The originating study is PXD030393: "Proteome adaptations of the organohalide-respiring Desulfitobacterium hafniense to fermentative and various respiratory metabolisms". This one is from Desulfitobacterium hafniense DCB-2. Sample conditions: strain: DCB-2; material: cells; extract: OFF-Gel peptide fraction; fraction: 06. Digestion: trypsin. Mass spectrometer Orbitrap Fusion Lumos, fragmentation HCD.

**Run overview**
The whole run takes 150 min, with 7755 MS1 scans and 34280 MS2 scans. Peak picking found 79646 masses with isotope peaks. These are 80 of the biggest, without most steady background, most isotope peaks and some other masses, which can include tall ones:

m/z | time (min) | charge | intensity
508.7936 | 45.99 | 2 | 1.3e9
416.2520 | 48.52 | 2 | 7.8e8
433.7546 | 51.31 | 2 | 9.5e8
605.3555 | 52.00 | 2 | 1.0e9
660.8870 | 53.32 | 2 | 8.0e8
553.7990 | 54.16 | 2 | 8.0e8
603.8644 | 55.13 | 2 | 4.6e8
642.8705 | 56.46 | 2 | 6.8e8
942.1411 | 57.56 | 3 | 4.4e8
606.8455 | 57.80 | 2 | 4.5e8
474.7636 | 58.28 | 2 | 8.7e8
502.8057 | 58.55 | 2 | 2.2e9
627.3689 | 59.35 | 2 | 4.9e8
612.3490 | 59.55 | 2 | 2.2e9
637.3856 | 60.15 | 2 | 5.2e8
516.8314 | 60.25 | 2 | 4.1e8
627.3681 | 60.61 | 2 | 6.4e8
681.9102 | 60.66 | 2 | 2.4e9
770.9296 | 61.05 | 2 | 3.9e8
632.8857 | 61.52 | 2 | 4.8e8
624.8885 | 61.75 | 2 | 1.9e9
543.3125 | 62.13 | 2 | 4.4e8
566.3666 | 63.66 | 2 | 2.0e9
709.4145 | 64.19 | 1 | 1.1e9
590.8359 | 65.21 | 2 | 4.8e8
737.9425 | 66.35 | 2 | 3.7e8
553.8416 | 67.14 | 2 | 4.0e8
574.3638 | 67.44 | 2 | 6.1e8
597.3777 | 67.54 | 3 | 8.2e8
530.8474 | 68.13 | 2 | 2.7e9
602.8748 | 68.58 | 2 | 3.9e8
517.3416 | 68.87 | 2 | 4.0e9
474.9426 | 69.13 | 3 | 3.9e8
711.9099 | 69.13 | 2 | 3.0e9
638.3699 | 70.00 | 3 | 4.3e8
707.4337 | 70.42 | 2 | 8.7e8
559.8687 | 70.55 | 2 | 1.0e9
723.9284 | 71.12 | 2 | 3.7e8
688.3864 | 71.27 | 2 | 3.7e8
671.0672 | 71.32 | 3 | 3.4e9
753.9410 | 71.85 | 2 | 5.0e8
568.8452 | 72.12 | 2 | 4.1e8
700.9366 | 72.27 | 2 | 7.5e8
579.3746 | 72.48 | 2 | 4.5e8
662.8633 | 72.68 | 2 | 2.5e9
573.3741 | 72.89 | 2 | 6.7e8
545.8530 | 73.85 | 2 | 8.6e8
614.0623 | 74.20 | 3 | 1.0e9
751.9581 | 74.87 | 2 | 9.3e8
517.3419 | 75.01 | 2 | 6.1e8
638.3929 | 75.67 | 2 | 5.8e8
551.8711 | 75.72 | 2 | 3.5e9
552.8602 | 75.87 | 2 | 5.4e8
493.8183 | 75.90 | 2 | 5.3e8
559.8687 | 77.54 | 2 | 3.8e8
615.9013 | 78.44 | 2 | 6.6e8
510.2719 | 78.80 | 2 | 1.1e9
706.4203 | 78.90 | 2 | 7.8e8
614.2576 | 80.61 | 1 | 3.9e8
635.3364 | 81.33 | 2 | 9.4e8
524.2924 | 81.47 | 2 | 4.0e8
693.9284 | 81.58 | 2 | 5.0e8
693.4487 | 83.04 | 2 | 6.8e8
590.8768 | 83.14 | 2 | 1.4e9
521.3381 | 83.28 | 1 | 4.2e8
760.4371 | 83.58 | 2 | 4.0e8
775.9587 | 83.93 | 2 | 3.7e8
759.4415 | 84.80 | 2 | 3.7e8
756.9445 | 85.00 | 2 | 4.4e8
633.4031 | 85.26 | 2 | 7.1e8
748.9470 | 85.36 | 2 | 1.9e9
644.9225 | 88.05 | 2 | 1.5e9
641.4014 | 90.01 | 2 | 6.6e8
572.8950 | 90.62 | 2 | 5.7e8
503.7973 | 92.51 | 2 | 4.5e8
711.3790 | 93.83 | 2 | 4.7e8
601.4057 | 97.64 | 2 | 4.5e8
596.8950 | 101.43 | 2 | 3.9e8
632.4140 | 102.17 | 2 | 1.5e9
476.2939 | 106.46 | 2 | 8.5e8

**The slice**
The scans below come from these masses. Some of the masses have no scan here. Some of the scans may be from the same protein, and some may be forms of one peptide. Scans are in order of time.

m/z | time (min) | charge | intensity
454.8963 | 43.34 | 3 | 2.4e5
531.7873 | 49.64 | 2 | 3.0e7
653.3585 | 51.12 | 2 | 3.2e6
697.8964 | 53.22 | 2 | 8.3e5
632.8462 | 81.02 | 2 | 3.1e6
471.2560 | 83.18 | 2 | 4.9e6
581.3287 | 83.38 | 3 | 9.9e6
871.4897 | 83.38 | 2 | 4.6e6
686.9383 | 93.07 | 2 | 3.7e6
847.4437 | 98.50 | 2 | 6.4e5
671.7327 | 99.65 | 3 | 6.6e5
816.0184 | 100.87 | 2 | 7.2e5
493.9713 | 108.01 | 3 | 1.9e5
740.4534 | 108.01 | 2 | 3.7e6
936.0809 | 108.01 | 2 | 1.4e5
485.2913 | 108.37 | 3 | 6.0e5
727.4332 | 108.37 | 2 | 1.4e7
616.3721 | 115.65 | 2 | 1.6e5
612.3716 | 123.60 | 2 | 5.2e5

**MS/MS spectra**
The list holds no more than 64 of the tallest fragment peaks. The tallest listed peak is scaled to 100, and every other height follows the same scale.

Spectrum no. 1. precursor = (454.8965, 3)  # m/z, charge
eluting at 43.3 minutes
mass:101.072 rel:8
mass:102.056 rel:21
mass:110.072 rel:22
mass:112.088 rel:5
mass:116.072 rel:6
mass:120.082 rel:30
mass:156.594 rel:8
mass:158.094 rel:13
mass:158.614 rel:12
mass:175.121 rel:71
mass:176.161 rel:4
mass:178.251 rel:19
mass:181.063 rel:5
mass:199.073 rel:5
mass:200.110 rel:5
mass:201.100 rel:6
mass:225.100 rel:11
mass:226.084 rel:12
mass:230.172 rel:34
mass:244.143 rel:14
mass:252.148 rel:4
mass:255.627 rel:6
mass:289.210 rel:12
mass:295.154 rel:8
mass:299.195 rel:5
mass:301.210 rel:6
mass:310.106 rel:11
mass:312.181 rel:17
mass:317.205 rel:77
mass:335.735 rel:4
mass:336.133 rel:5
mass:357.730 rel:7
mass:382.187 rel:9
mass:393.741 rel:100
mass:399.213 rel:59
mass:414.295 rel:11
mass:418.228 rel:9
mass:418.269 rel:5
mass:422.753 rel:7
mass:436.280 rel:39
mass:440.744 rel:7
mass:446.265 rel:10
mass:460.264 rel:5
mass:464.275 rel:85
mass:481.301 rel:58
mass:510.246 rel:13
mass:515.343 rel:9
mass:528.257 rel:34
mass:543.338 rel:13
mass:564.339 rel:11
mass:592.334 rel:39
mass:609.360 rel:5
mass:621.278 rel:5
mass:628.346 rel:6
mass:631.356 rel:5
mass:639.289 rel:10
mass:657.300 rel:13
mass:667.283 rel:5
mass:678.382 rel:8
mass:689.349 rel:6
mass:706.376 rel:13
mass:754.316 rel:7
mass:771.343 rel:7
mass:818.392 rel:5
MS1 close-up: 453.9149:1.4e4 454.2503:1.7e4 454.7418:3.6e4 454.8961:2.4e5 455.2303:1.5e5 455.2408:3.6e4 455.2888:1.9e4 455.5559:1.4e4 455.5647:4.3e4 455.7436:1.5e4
Best hit: [TMT6plex]-SFQNEESHR
Conf.: 99%
From: Aminotransferase (Dhaf_1309, B8G247)
Explained peaks: 464.275: b2, 317.205: b1, 175.121: y1, 399.213: y3, 436.280: a2, 592.334: b3, 528.257: y4, 230.172: intact tag, 120.082: immonium F, 110.072: immonium H, 102.056: immonium E, 312.181: y2, 158.094: y1-NH3, 510.246: y4-H2O, 706.376: b4, 657.300: y5, 289.210: a1, 564.339: a3, 225.100: SH internal, 639.289: y5-H2O, 446.265: b2-H2O, 382.187: y3-NH3, 156.594: y2++, 101.072: immonium Q, 295.154: y2-NH3, 678.382: a4, 771.343: y6, 754.316: y6-NH3, 255.627: y4-H2O++, 689.349: b4-NH3, 818.392: b5-NH3, 200.110: y3++, 112.088: immonium R-NH3

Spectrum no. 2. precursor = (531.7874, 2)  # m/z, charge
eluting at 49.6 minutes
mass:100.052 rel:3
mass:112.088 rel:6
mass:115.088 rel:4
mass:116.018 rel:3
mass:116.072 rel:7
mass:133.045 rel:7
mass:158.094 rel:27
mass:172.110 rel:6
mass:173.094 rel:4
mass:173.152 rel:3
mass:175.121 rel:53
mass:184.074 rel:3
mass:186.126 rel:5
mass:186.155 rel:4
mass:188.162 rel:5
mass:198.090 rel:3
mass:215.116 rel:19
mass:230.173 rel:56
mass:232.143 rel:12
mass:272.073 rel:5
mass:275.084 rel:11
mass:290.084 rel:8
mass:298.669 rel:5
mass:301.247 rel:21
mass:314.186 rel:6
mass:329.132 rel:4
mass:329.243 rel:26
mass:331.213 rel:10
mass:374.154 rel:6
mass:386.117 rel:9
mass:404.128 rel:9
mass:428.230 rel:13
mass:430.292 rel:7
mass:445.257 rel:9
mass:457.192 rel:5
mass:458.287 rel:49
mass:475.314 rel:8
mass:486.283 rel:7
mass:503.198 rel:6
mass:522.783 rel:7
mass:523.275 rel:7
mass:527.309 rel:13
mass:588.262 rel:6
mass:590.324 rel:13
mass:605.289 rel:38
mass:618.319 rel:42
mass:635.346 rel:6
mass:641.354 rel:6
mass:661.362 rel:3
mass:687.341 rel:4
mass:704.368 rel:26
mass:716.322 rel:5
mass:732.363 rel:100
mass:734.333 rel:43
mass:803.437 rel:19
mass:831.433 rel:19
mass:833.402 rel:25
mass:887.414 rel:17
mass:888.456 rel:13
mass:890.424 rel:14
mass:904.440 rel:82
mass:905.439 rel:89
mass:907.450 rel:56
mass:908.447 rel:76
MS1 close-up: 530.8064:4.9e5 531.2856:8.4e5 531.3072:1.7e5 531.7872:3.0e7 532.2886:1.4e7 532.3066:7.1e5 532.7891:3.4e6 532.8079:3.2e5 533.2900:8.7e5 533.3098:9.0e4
Best hit: [TMT6plex]-VEC[Carbamidomethyl]NVGR
Conf.: 99%
From: Elongation factor G (fusA, B8G1W3)
Explained peaks: 732.363: b4, 230.173: intact tag, 175.121: y1, 458.287: b2, 734.333: y6, 618.319: b3, 605.289: y5, 158.094: y1-NH3, 329.243: b1, 704.368: a4, 301.247: a1, 831.433: b5, 215.116: y2-NH3, 803.437: a5, 590.324: a3, 888.456: b6, 428.230: y4-NH3, 232.143: y2, 275.084: C[Carbamidomethyl]N internal, 331.213: y3, 386.117: EC[Carbamidomethyl]N-H2O internal, 445.257: y4, 404.128: EC[Carbamidomethyl]N internal, 290.084: EC[Carbamidomethyl] internal, 430.292: a2, 133.045: immonium C(cam), 523.275: precursor-NH3++, 522.783: precursor-H2O++, 374.154: C[Carbamidomethyl]NV internal, 314.186: y3-NH3, 112.088: immonium R-NH3, 503.198: EC[Carbamidomethyl]NV internal, 588.262: y5-NH3, 716.322: y6-H2O, 272.073: EC[Carbamidomethyl]-H2O internal

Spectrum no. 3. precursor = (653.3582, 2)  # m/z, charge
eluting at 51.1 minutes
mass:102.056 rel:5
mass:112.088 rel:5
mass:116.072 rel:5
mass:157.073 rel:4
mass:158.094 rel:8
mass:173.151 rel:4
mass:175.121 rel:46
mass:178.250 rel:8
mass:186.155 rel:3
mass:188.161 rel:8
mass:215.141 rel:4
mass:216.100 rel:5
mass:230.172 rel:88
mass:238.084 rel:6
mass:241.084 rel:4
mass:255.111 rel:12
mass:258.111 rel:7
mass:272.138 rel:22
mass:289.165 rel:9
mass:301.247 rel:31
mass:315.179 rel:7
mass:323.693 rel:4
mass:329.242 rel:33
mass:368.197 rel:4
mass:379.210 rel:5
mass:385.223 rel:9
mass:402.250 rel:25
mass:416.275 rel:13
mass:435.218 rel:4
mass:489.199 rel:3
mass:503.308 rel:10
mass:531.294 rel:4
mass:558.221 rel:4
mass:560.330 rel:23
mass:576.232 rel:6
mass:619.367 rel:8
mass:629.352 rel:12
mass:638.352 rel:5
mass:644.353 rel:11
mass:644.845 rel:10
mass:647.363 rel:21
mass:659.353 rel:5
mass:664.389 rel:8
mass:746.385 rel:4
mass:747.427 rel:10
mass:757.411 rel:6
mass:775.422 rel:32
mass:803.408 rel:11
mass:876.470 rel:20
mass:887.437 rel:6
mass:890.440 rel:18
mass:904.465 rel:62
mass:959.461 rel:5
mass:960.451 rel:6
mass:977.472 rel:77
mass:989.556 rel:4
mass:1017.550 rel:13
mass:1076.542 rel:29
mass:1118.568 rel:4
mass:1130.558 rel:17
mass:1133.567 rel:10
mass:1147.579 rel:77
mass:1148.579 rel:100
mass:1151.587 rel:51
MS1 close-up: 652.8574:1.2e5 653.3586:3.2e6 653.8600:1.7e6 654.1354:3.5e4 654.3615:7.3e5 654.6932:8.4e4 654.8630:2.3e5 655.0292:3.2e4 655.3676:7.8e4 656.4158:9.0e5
Best hit: [TMT6plex]-VSSGSQELNR
Conf.: 99%
From: DNA repair protein RadA (radA, B8G1T4)
Explained peaks: 230.172: intact tag, 977.472: y9, 904.465: b7, 175.121: y1, 329.242: b1, 775.422: b6, 301.247: a1, 402.250: y3, 560.330: b4, 272.138: y2-NH3, 647.363: b5, 876.470: a7, 890.440: y8, 416.275: b2, 1017.550: b8, 629.352: b5-H2O, 644.353: precursor-H2O++, 803.408: y7, 747.427: a6, 644.845: precursor-NH3++, 503.308: b3, 385.223: y3-NH3, 289.165: y2, 158.094: y1-NH3, 619.367: a5, 258.111: QE internal, 757.411: b6-H2O, 960.451: y9-NH3, 887.437: b7-NH3, 959.461: y9-H2O, 216.100: SQ internal, 112.088: immonium R-NH3, 659.353: y5, 102.056: immonium E, 531.294: y4, 989.556: a8, 746.385: y6

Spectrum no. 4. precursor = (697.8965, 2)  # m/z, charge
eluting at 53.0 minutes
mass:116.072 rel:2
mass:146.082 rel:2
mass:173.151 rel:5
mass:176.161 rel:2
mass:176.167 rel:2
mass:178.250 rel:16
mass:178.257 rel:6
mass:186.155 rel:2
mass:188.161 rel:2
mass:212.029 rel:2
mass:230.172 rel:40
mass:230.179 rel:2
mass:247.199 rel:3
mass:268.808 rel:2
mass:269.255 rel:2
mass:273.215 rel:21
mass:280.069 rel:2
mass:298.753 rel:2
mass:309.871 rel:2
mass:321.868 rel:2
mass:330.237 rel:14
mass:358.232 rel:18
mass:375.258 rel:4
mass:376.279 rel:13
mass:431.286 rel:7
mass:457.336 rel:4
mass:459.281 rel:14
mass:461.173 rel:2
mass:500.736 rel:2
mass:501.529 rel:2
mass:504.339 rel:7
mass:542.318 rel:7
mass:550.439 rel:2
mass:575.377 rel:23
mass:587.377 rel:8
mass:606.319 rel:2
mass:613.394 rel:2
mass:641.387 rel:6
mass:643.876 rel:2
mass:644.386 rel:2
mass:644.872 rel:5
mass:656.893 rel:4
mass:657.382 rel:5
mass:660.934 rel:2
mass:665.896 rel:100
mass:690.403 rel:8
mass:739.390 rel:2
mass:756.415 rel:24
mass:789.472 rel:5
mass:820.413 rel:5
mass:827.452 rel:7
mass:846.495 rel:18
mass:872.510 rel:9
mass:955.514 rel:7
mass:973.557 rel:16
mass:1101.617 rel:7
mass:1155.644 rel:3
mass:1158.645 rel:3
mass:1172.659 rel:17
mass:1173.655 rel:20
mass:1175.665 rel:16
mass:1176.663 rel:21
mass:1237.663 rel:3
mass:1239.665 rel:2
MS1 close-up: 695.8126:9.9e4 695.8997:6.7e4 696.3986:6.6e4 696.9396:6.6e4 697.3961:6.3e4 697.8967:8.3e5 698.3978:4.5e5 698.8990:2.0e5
Best hit: [TMT6plex]-QTM[Oxidation]VDAQK[TMT6plex]
Conf.: 99%
From: ABC transporter substrate-binding protein (Dhaf_1947, B8FR72)
Explained peaks: 665.896: precursor-CH4SO++, 230.172: intact tag, 756.415: b5-CH4SO, 575.377: y3, 358.232: b1, 973.557: y7-CH4SO, 459.281: b2, 330.237: a1, 376.279: y1, 872.510: y6-CH4SO, 690.403: y4, 431.286: a2, 542.318: b3-CH4SO, 955.514: b7-CH4SO, 504.339: y2, 827.452: b6-CH4SO, 641.387: b4-CH4SO, 789.472: y5, 820.413: b5, 606.319: b3

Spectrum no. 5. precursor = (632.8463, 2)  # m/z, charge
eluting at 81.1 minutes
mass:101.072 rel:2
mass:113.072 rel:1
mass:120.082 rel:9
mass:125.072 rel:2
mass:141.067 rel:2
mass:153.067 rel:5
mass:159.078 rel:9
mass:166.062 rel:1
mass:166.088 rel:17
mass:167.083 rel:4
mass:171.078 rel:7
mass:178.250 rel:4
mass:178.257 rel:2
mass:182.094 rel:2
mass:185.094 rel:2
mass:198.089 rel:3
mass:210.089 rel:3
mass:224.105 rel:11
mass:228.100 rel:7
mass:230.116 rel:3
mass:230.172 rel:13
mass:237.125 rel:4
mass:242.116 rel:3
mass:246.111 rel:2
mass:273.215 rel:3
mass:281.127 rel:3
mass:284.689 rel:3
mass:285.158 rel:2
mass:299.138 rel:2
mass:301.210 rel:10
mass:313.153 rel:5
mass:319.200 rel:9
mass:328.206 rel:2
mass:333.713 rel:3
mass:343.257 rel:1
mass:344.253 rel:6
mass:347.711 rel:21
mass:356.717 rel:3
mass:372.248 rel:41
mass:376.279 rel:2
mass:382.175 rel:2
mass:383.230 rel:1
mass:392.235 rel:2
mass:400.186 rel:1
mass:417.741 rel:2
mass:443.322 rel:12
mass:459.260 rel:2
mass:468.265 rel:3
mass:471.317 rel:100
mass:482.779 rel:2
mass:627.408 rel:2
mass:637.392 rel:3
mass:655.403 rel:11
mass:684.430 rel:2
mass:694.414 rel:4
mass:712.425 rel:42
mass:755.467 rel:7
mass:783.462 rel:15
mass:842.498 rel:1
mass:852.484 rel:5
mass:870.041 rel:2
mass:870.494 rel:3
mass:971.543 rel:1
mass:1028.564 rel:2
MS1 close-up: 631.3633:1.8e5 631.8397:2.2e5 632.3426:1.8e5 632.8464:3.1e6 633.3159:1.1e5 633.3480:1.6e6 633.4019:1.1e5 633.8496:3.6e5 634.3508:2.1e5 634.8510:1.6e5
Best hit: [TMT6plex]-AAVPSGASTGAF
Conf.: 99%
From: Enolase 2 (eno2, Q24MW5)
Explained peaks: 471.317: b3, 712.425: b6, 372.248: b2, 166.088: y1, 783.462: b7, 230.172: intact tag, 443.322: a3, 224.105: PSG-H2O internal, 655.403: b5, 301.210: b1, 120.082: immonium F, 159.078: AS internal, 228.100: STG-H2O internal, 755.467: a7, 344.253: a2, 852.484: b8-H2O, 313.153: PSGA internal, 237.125: y2, 694.414: b6-H2O, 167.083: PS-H2O internal, 242.116: PSG internal, 273.215: a1, 870.494: b8, 230.116: TGA internal, 637.392: b5-H2O, 627.408: a5, 684.430: a6, 185.094: PS internal, 246.111: STG internal, 141.067: AS-H2O internal, 1028.564: b10, 400.186: PSGAS internal, 842.498: a8, 971.543: b9

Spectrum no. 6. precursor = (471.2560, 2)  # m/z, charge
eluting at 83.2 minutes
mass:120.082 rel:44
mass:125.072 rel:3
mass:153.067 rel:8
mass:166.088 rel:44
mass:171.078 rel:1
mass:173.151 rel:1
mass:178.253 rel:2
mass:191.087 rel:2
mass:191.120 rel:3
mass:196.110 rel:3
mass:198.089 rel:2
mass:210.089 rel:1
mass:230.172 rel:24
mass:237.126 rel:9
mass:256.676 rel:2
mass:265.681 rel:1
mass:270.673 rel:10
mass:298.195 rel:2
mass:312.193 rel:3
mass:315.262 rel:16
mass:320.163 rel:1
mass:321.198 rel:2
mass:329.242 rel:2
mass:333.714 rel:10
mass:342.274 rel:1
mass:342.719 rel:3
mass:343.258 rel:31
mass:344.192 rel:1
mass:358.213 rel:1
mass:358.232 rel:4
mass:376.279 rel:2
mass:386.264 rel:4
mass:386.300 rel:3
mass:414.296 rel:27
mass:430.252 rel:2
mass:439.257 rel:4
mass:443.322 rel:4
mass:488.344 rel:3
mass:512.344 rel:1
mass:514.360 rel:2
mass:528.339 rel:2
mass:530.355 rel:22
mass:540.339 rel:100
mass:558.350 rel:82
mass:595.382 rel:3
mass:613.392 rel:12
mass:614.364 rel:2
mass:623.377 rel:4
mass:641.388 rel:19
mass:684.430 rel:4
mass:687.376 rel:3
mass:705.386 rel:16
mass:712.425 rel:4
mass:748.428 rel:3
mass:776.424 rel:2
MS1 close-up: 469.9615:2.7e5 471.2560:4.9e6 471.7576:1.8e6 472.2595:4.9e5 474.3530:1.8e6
Best hit: [TMT6plex]-IAGSM[Oxidation]AF
Conf.: 95%
From: Elongation factor G (fusA, B8G1W3)
Explained peaks: 540.339: b4-H2O, 558.350: b4, 166.088: y1, 120.082: immonium F, 343.258: b1, 414.296: b2, 230.172: intact tag, 530.355: a4, 641.388: b5-CH4SO, 705.386: b5, 315.262: a1, 237.126: y2, 712.425: b6-CH4SO, 439.257: precursor-CH4SO++, 443.322: a3, 687.376: b5-H2O, 748.428: a6, 386.300: a2, 776.424: b6, 320.163: y3-CH4SO

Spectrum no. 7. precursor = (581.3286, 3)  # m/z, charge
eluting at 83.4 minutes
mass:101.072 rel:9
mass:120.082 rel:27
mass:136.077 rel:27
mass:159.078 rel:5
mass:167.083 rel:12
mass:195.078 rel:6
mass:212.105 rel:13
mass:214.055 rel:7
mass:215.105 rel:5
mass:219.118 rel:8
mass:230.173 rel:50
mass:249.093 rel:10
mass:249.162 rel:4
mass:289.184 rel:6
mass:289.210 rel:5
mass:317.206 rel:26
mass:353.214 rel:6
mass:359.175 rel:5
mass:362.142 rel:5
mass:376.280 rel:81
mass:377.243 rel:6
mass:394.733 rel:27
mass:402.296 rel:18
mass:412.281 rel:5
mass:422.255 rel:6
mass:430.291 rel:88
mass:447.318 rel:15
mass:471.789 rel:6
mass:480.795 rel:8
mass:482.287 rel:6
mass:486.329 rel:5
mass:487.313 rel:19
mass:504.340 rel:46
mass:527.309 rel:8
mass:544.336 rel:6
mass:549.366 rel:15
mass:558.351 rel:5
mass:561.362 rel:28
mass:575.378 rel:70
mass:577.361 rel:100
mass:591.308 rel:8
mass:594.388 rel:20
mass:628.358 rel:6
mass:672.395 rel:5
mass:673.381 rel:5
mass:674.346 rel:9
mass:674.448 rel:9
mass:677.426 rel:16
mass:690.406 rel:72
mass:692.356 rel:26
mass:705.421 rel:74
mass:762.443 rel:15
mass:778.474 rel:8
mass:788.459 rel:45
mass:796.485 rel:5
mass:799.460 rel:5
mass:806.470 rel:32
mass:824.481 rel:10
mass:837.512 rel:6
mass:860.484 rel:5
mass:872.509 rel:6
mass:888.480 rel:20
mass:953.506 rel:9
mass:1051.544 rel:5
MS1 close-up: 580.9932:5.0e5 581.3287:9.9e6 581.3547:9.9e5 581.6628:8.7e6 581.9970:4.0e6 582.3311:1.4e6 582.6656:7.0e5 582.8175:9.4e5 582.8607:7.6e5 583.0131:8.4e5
Against scan 4, this peptide measures about 347.19 Da heavier. Shared peaks include that scan's y1, y2, y3 and y4. Moved by the same mass: scan 4's b1 to 705.421 (b4 here), b2 to 806.470 (b5 here), b3 to 953.506 (b6 here).
Best hit: [TMT6plex]-SIFQTM[Oxidation]VDAQK[TMT6plex]
Conf.: 99%
From: ABC transporter substrate-binding protein (Dhaf_1947, B8FR72)
Explained peaks: 577.361: b3, 430.291: b2, 376.280: y1, 705.421: b4, 690.406: y4, 575.378: y3, 230.173: intact tag, 504.340: y2, 788.459: b5-H2O, 806.470: b5, 120.082: immonium F, 317.206: b1, 487.313: y2-NH3, 402.296: a2, 677.426: a4, 549.366: a3, 249.093: TM[Oxidation] internal, 101.072: immonium Q, 953.506: b6, 778.474: a5, 872.509: y6-CH4SO, 412.281: b2-H2O, 672.395: y4-H2O, 362.142: M[Oxidation]VD internal, 215.105: VD internal, 558.351: y3-NH3, 486.329: y2-H2O, 673.381: y4-NH3, 289.210: a1

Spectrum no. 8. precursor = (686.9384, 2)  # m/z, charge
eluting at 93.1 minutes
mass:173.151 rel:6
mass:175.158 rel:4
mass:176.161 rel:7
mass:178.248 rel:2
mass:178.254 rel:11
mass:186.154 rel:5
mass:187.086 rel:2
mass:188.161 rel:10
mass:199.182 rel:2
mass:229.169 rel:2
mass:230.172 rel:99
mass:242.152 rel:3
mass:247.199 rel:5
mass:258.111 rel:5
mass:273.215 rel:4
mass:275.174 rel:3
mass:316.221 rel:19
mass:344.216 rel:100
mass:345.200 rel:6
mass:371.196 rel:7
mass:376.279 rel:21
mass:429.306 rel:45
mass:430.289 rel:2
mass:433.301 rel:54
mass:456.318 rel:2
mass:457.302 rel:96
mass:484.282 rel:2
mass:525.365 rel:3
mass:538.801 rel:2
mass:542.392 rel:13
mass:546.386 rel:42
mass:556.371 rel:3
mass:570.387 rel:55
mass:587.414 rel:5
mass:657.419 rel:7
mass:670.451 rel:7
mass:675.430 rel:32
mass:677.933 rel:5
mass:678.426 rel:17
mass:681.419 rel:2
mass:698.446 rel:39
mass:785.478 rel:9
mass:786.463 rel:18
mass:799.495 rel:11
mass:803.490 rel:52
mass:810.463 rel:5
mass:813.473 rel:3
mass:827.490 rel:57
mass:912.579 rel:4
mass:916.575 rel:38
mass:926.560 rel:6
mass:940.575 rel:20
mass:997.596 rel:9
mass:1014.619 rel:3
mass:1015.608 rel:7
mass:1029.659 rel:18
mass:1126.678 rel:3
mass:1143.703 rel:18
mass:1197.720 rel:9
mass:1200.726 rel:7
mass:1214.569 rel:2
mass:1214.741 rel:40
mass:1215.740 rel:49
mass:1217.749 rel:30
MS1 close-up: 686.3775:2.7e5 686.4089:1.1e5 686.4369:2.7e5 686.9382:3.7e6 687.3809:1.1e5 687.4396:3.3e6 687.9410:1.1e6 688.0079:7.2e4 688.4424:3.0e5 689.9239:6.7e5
Best hit: [TMT6plex]-NLIQELGK[TMT6plex]
Conf.: 99%
From: Aminotransferase (Dhaf_1309, B8G247)
Explained peaks: 344.216: b1, 230.172: intact tag, 457.302: b2, 827.490: b5, 570.387: b3, 433.301: y2, 803.490: y5, 429.306: a2, 546.386: y3, 698.446: b4, 916.575: y6, 675.430: y4, 376.279: y1, 940.575: b6, 316.221: a1, 1029.659: y7, 786.463: y5-NH3, 678.426: precursor-NH3++, 542.392: a3, 799.495: a5, 997.596: b7, 785.478: y5-H2O, 670.451: a4, 657.419: y4-H2O, 371.196: IQE internal, 677.933: precursor-H2O++, 258.111: QE internal, 810.463: b5-NH3, 912.579: a6, 242.152: IQ internal, 681.419: b4-NH3, 484.282: LIQE internal

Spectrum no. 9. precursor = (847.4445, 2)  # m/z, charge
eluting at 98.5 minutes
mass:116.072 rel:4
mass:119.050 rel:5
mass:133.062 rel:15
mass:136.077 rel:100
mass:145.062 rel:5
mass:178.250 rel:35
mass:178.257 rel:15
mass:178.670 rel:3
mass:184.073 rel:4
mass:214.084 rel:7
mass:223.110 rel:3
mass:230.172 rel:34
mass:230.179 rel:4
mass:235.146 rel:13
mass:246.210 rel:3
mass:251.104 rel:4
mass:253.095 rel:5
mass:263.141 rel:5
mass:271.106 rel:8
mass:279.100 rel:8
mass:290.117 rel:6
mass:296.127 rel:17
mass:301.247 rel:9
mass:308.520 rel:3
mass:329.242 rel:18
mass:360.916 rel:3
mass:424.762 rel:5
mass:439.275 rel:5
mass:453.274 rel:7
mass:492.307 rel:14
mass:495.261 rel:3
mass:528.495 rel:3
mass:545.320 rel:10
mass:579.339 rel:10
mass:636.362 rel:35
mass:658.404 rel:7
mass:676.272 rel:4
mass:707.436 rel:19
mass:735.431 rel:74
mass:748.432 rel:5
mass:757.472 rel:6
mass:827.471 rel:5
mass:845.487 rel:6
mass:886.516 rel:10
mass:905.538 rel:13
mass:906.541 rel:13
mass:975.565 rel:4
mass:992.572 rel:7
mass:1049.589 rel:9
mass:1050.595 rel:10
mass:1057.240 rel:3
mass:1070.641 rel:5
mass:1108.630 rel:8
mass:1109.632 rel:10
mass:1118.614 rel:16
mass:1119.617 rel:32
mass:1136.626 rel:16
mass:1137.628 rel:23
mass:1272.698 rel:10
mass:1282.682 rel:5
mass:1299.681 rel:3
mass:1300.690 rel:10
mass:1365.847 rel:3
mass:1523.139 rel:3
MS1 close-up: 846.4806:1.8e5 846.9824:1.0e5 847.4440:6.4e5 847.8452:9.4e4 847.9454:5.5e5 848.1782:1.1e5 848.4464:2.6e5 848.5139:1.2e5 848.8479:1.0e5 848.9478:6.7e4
Best hit: [TMT6plex]-VYSGVLGSGSYVYN
Conf.: 99%
From: Elongation factor G (fusA, B8G1W3)
Explained peaks: 136.077: immonium Y, 735.431: b5, 636.362: b4, 230.172: intact tag, 707.436: a5, 329.242: b1, 296.127: y2, 1136.626: b10, 1118.614: b10-H2O, 133.062: y1, 492.307: b2, 235.146: YV-CO internal, 906.541: b7 iso1, 905.538: b7, 1109.632: a10 iso1, 1050.595: b9 iso1, 579.339: b3, 1049.589: b9, 301.247: a1, 279.100: y2-NH3, 1108.630: a10, 992.572: b8, 263.141: YV internal, 145.062: SG internal, 251.104: YS internal, 223.110: YS-CO internal, 1299.681: b11

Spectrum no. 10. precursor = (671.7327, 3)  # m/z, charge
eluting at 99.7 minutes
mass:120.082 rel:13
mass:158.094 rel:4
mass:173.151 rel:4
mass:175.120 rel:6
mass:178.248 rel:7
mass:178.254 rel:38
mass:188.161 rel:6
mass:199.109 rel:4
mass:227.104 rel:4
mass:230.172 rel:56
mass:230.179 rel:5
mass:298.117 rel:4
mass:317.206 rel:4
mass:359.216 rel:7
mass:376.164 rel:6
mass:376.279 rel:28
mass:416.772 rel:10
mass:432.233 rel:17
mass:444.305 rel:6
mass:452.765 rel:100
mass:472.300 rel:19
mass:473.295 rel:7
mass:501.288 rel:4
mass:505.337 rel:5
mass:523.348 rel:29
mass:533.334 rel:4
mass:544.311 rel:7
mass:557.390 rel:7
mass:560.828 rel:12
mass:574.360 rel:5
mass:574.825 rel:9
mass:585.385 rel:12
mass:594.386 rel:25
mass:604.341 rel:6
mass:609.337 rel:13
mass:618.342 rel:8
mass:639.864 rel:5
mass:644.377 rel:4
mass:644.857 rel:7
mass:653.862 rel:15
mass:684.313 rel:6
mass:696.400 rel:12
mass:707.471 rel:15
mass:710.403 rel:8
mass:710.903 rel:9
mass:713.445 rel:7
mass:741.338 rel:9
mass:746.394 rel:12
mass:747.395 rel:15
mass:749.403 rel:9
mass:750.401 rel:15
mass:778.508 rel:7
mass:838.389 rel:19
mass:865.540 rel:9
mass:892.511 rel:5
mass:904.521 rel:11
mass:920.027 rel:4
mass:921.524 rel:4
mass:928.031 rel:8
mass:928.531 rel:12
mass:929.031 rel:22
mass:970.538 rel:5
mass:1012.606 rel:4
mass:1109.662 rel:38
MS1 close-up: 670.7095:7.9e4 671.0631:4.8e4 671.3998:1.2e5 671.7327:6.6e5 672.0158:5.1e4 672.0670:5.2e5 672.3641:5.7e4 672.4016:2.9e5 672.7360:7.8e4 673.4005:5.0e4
Best hit: [TMT6plex]-SDK[TMT6plex]DPFSALAFK[TMT6plex]
Conf.: 99%
From: Elongation factor G (fusA, B8G1W3)
Explained peaks: 452.765: b4++, 230.172: intact tag, 1109.662: y8, 523.348: y2, 376.279: y1, 594.386: y3, 432.233: b2, 707.471: y4, 653.862: b8++, 120.082: immonium F, 609.337: b7-H2O++, 904.521: b4, 865.540: y6, 574.825: b6++, 710.903: b9++ iso1, 618.342: b7++, 710.403: b9++, 644.857: b8-H2O++, 778.508: y5, 473.295: DK[TMT6plex] internal, 604.341: y9-NH3++, 505.337: y2-H2O, 501.288: b5++, 1012.606: y7, 317.206: b1

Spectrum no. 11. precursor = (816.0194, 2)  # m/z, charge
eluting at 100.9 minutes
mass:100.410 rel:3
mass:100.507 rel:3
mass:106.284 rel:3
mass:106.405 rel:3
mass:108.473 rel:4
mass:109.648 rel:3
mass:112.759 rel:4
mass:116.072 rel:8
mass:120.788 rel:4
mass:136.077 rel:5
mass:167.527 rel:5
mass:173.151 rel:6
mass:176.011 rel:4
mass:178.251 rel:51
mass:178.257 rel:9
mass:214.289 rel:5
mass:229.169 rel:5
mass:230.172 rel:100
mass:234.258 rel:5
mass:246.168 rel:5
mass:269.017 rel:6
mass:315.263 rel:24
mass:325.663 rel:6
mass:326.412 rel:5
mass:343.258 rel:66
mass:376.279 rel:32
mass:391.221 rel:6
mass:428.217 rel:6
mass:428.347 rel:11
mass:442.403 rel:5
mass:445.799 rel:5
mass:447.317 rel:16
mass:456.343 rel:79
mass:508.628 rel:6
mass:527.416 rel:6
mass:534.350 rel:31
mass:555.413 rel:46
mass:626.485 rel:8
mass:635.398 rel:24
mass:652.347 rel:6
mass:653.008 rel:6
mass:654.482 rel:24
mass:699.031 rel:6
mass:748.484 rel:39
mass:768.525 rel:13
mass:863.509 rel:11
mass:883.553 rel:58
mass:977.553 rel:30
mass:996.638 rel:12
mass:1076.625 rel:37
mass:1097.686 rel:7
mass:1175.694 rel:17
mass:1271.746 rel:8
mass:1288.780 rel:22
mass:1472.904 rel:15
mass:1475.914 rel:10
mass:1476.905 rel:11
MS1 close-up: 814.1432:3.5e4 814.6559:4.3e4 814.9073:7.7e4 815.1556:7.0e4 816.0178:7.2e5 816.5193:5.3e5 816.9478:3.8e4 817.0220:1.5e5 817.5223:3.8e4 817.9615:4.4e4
Best hit: [TMT6plex]-LLVVNDITSAK[TMT6plex]
Conf.: 99%
From: Diguanylate cyclase (Dhaf_1716, B8FPU8)
Explained peaks: 230.172: intact tag, 456.343: b2, 343.258: b1, 883.553: b6, 555.413: b3, 748.484: y5, 1076.625: y8, 376.279: y1, 534.350: y3, 977.553: y7, 315.263: a1, 654.482: b4, 635.398: y4, 1288.780: y10, 1175.694: y9, 447.317: y2, 768.525: b5, 996.638: b7, 863.509: y6, 428.347: a2, 626.485: a4, 1271.746: y10-NH3, 1097.686: b8, 527.416: a3, 428.217: VVND internal

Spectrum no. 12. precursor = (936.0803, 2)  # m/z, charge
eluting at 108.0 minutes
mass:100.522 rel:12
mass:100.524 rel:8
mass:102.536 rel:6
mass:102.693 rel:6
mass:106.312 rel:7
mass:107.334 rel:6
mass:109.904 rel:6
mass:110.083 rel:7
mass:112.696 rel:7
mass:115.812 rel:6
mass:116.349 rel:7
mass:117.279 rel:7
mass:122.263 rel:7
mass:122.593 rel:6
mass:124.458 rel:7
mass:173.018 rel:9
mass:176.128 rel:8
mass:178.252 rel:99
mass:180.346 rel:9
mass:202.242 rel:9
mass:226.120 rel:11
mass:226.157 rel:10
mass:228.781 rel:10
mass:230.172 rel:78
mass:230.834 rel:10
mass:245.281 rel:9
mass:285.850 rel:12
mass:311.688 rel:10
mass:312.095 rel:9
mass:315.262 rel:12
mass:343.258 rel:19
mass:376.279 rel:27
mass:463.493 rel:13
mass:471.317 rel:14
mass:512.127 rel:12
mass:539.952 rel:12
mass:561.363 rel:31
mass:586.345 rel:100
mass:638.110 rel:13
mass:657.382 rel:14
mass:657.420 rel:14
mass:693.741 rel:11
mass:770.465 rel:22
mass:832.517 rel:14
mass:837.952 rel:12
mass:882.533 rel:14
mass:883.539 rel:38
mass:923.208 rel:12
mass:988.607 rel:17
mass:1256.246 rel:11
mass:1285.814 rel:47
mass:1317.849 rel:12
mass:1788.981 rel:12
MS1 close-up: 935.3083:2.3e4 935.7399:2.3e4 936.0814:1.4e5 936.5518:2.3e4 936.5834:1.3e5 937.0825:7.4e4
Best hit: [TMT6plex]-LGAN[Deamidated]AILGVSLANAK[TMT6plex]
Conf.: 99%
From: Enolase 2 (eno2, Q24MW5)
Explained peaks: 586.345: b4, 230.172: intact tag, 1285.814: y11, 561.363: y3, 376.279: y1, 770.465: b6, 343.258: b1, 988.607: y8, 471.317: b3, 832.517: y6, 657.382: b5, 315.262: a1

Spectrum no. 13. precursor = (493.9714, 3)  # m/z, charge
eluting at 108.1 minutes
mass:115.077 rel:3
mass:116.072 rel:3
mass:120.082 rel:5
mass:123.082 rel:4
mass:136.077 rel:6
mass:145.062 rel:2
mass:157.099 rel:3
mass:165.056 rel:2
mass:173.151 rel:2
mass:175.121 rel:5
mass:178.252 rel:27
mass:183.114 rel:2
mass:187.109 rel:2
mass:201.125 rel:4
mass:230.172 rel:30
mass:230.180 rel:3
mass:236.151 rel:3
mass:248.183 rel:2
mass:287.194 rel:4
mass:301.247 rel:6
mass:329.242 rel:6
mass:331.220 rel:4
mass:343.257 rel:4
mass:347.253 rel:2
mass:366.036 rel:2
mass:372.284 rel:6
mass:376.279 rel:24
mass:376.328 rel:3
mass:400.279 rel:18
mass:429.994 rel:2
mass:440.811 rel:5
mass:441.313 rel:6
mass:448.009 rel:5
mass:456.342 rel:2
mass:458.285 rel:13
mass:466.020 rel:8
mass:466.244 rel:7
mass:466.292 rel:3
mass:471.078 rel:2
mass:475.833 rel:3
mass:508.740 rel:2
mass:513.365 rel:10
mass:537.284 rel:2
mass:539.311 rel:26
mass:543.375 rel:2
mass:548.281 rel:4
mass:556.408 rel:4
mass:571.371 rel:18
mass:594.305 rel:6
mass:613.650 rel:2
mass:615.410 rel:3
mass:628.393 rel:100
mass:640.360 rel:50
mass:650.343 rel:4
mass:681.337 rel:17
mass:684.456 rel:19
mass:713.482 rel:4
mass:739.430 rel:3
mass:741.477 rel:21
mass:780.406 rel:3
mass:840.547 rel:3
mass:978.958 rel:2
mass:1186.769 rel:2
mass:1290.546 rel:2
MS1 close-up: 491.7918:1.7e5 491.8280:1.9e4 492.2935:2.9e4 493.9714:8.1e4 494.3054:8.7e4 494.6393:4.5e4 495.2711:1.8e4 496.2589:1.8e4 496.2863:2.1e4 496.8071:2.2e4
Best hit: [TMT6plex]-GIIDLVTM[Dioxidation]K[TMT6plex]
Conf.: 90%
From: Elongation factor G (fusA, B8G1W3)
Explained peaks: 628.393: b4, 640.360: y3, 230.172: intact tag, 539.311: y2, 376.279: y1, 741.477: b5, 400.279: b2, 513.365: b3, 372.284: a2, 713.482: a5, 287.194: b1, 201.125: VT internal, 739.430: y4, 840.547: b6, 183.114: VT-H2O internal

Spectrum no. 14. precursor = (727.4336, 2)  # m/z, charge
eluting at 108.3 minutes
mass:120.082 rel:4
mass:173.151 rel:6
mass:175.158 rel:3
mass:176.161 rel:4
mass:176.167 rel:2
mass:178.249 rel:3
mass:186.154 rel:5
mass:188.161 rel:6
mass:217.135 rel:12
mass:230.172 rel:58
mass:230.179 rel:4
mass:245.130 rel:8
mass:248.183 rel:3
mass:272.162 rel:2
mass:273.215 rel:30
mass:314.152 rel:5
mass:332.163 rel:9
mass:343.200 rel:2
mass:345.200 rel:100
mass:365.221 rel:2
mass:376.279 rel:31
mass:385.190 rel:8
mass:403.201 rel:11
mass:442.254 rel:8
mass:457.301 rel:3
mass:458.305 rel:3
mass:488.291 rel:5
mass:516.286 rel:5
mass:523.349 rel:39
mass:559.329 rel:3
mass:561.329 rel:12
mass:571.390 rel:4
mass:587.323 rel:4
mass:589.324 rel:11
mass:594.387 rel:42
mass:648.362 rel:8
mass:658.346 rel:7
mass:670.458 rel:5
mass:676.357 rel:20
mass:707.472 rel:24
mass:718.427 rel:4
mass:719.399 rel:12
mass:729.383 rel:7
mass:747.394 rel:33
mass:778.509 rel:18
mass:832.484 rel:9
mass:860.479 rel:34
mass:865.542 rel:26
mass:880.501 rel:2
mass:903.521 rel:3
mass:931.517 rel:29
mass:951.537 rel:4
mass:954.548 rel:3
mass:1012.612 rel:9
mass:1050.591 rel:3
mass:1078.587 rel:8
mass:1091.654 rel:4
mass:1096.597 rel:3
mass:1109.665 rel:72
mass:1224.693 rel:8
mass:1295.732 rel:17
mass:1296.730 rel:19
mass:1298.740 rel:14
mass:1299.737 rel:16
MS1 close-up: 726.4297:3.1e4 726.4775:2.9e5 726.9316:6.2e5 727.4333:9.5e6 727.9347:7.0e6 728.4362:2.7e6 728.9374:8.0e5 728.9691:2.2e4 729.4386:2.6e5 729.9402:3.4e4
Compared with scan 10, the neutral mass is about 559.32 Da lighter. Shared peaks include scan 10's y1, y2, y3, y4, y5, y6, y7 and y8. Moved by the same mass: scan 10's b4 to 345.200 (b1 here).
Best hit: [TMT6plex]-DPFSALAFK[TMT6plex]
Conf.: 99%
From: Elongation factor G (fusA, B8G1W3)
Explained peaks: 345.200: b1, 1109.665: y8, 230.172: intact tag, 594.387: y3, 523.349: y2, 860.479: b6, 747.394: b5, 376.279: y1, 931.517: b7, 865.542: y6, 707.472: y4, 676.357: b4, 778.509: y5, 719.399: a5, 561.329: a3, 217.135: PF-CO internal, 403.201: PFSA internal, 589.324: b3, 332.163: PFS internal, 1012.612: y7, 832.484: a6, 1078.587: b8, 245.130: PF internal, 442.254: b2, 648.362: a4, 729.383: b5-H2O, 658.346: b4-H2O, 516.286: PFSAL internal, 314.152: PFS-H2O internal, 587.323: PFSALA internal, 1091.654: y8-H2O, 120.082: immonium F, 718.427: precursor-H2O++, 903.521: a7, 1050.591: a8, 272.162: SAL internal, 343.200: SALA internal

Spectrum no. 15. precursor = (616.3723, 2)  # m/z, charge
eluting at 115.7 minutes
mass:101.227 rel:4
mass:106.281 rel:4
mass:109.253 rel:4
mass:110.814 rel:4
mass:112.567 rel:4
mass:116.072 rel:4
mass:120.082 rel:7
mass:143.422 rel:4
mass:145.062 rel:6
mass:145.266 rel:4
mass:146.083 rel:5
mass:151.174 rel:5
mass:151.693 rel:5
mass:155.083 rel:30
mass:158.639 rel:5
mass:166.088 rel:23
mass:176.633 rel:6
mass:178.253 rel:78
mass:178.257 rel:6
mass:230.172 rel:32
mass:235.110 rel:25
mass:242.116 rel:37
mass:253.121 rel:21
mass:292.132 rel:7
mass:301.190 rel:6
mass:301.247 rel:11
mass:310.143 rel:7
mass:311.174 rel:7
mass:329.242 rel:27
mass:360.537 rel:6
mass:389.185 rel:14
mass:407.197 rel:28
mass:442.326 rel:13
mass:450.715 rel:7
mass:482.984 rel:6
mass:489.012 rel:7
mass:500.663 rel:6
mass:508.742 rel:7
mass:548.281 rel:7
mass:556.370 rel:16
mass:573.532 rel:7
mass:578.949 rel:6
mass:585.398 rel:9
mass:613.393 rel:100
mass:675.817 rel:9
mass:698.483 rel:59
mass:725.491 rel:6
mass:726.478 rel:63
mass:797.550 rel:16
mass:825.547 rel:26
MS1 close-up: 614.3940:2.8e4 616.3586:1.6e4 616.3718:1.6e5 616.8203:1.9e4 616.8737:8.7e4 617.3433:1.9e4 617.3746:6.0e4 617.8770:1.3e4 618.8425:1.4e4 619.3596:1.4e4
Best hit: [TMT6plex]-VLGGGIVPGSF
Conf.: 99%
From: DNA repair protein RadA (radA, B8G1T4)
Explained peaks: 613.393: b5, 726.478: b6, 698.483: a6, 242.116: PGS internal, 230.172: intact tag, 155.083: PG internal, 407.197: y4, 329.242: b1, 825.547: b7, 235.110: y2-H2O, 166.088: y1, 253.121: y2, 556.370: b4, 797.550: a7, 389.185: y4-H2O, 442.326: b2, 301.247: a1, 585.398: a5, 310.143: y3, 292.132: y3-H2O, 120.082: immonium F, 145.062: GS internal

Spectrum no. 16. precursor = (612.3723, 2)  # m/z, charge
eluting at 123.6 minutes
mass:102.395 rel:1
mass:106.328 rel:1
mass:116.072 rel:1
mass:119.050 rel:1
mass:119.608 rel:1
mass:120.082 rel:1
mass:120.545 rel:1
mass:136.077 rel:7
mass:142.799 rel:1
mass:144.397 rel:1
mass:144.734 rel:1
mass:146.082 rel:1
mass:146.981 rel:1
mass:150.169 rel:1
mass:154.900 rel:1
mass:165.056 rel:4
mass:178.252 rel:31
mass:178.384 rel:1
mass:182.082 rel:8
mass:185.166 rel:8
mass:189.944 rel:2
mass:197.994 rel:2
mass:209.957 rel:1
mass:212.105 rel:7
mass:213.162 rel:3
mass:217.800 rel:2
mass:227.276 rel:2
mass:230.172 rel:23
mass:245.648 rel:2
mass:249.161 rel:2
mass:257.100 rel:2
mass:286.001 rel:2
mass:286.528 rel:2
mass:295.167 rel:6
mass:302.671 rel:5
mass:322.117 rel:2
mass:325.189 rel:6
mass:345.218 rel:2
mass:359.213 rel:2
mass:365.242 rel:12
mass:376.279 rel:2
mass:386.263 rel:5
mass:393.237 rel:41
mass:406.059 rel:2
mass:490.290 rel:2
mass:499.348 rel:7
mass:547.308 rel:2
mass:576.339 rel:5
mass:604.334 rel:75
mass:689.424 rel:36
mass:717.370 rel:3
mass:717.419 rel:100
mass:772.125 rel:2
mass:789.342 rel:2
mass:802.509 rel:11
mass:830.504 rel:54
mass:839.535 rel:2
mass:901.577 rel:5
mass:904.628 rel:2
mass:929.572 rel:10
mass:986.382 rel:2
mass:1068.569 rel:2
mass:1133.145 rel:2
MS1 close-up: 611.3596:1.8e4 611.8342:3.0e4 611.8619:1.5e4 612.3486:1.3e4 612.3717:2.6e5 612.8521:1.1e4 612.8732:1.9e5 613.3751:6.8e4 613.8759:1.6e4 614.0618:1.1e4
Best hit: [TMT6plex]-YPNLLVLY
Conf.: 99%
From: Aminotransferase (Dhaf_1309, B8G247)
Explained peaks: 717.419: b4, 604.334: b3, 830.504: b5, 393.237: b1, 689.424: a4, 230.172: intact tag, 365.242: a1, 802.509: a5, 929.572: b6, 182.082: y1, 185.166: LV-CO internal, 212.105: PN internal, 136.077: immonium Y, 295.167: y2, 325.189: PNL internal, 576.339: a3, 901.577: a6, 213.162: LV internal, 490.290: b2

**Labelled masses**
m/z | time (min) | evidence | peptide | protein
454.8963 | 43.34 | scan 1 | [TMT6plex]-SFQNEESHR | Aminotransferase (B8G247)
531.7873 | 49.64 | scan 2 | [TMT6plex]-VEC[Carbamidomethyl]NVGR | fusA
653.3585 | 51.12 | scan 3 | [TMT6plex]-VSSGSQELNR | radA
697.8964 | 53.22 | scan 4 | [TMT6plex]-QTM[Oxidation]VDAQK[TMT6plex] | ABC transporter substrate-binding protein (B8FR72)
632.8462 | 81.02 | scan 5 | [TMT6plex]-AAVPSGASTGAF | eno2
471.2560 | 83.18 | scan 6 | [TMT6plex]-IAGSM[Oxidation]AF | fusA
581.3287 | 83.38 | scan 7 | [TMT6plex]-SIFQTM[Oxidation]VDAQK[TMT6plex] | ABC transporter substrate-binding protein (B8FR72)
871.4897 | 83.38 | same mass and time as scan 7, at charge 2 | [TMT6plex]-SIFQTM[Oxidation]VDAQK[TMT6plex] | ABC transporter substrate-binding protein (B8FR72)
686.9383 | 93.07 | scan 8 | [TMT6plex]-NLIQELGK[TMT6plex] | Aminotransferase (B8G247)
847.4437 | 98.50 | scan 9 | [TMT6plex]-VYSGVLGSGSYVYN | fusA
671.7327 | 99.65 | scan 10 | [TMT6plex]-SDK[TMT6plex]DPFSALAFK[TMT6plex] | fusA
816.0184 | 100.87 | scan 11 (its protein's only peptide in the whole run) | [TMT6plex]-LLVVNDITSAK[TMT6plex] | Diguanylate cyclase (B8FPU8) (rests on one peptide)
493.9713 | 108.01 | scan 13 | [TMT6plex]-GIIDLVTM[Dioxidation]K[TMT6plex] | fusA
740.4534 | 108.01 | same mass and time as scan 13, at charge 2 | [TMT6plex]-GIIDLVTM[Dioxidation]K[TMT6plex] | fusA
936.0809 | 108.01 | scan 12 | [TMT6plex]-LGAN[Deamidated]AILGVSLANAK[TMT6plex] | eno2
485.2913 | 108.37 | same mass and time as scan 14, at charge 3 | [TMT6plex]-DPFSALAFK[TMT6plex] | fusA
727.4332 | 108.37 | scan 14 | [TMT6plex]-DPFSALAFK[TMT6plex] | fusA
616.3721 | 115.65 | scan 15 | [TMT6plex]-VLGGGIVPGSF | radA
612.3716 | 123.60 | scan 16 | [TMT6plex]-YPNLLVLY | Aminotransferase (B8G247)

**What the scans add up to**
- Scans 1, 8 and 16: 3 peptides of Aminotransferase (Dhaf_1309, B8G247). These scans cover residues 128-136, 205-212 and 328-335 of its 378 residues.
- Scans 2, 6, 9, 10, 13 and 14: 6 peptides of Elongation factor G (fusA, B8G1W3). These scans cover residues 174-182, 303-314, 329-342, 470-476 and 582-588 of its 692 residues.
- Scans 3 and 15: 2 peptides of DNA repair protein RadA (radA, B8G1T4). These scans cover residues 66-86 of its 449 residues.
- Scans 4 and 7: 2 peptides of ABC transporter substrate-binding protein (Dhaf_1947, B8FR72). These scans cover residues 85-95 of its 327 residues.
- Scans 5 and 12: 2 peptides of Enolase 2 (eno2, Q24MW5). These scans cover residues 35-46 and 106-120 of its 425 residues.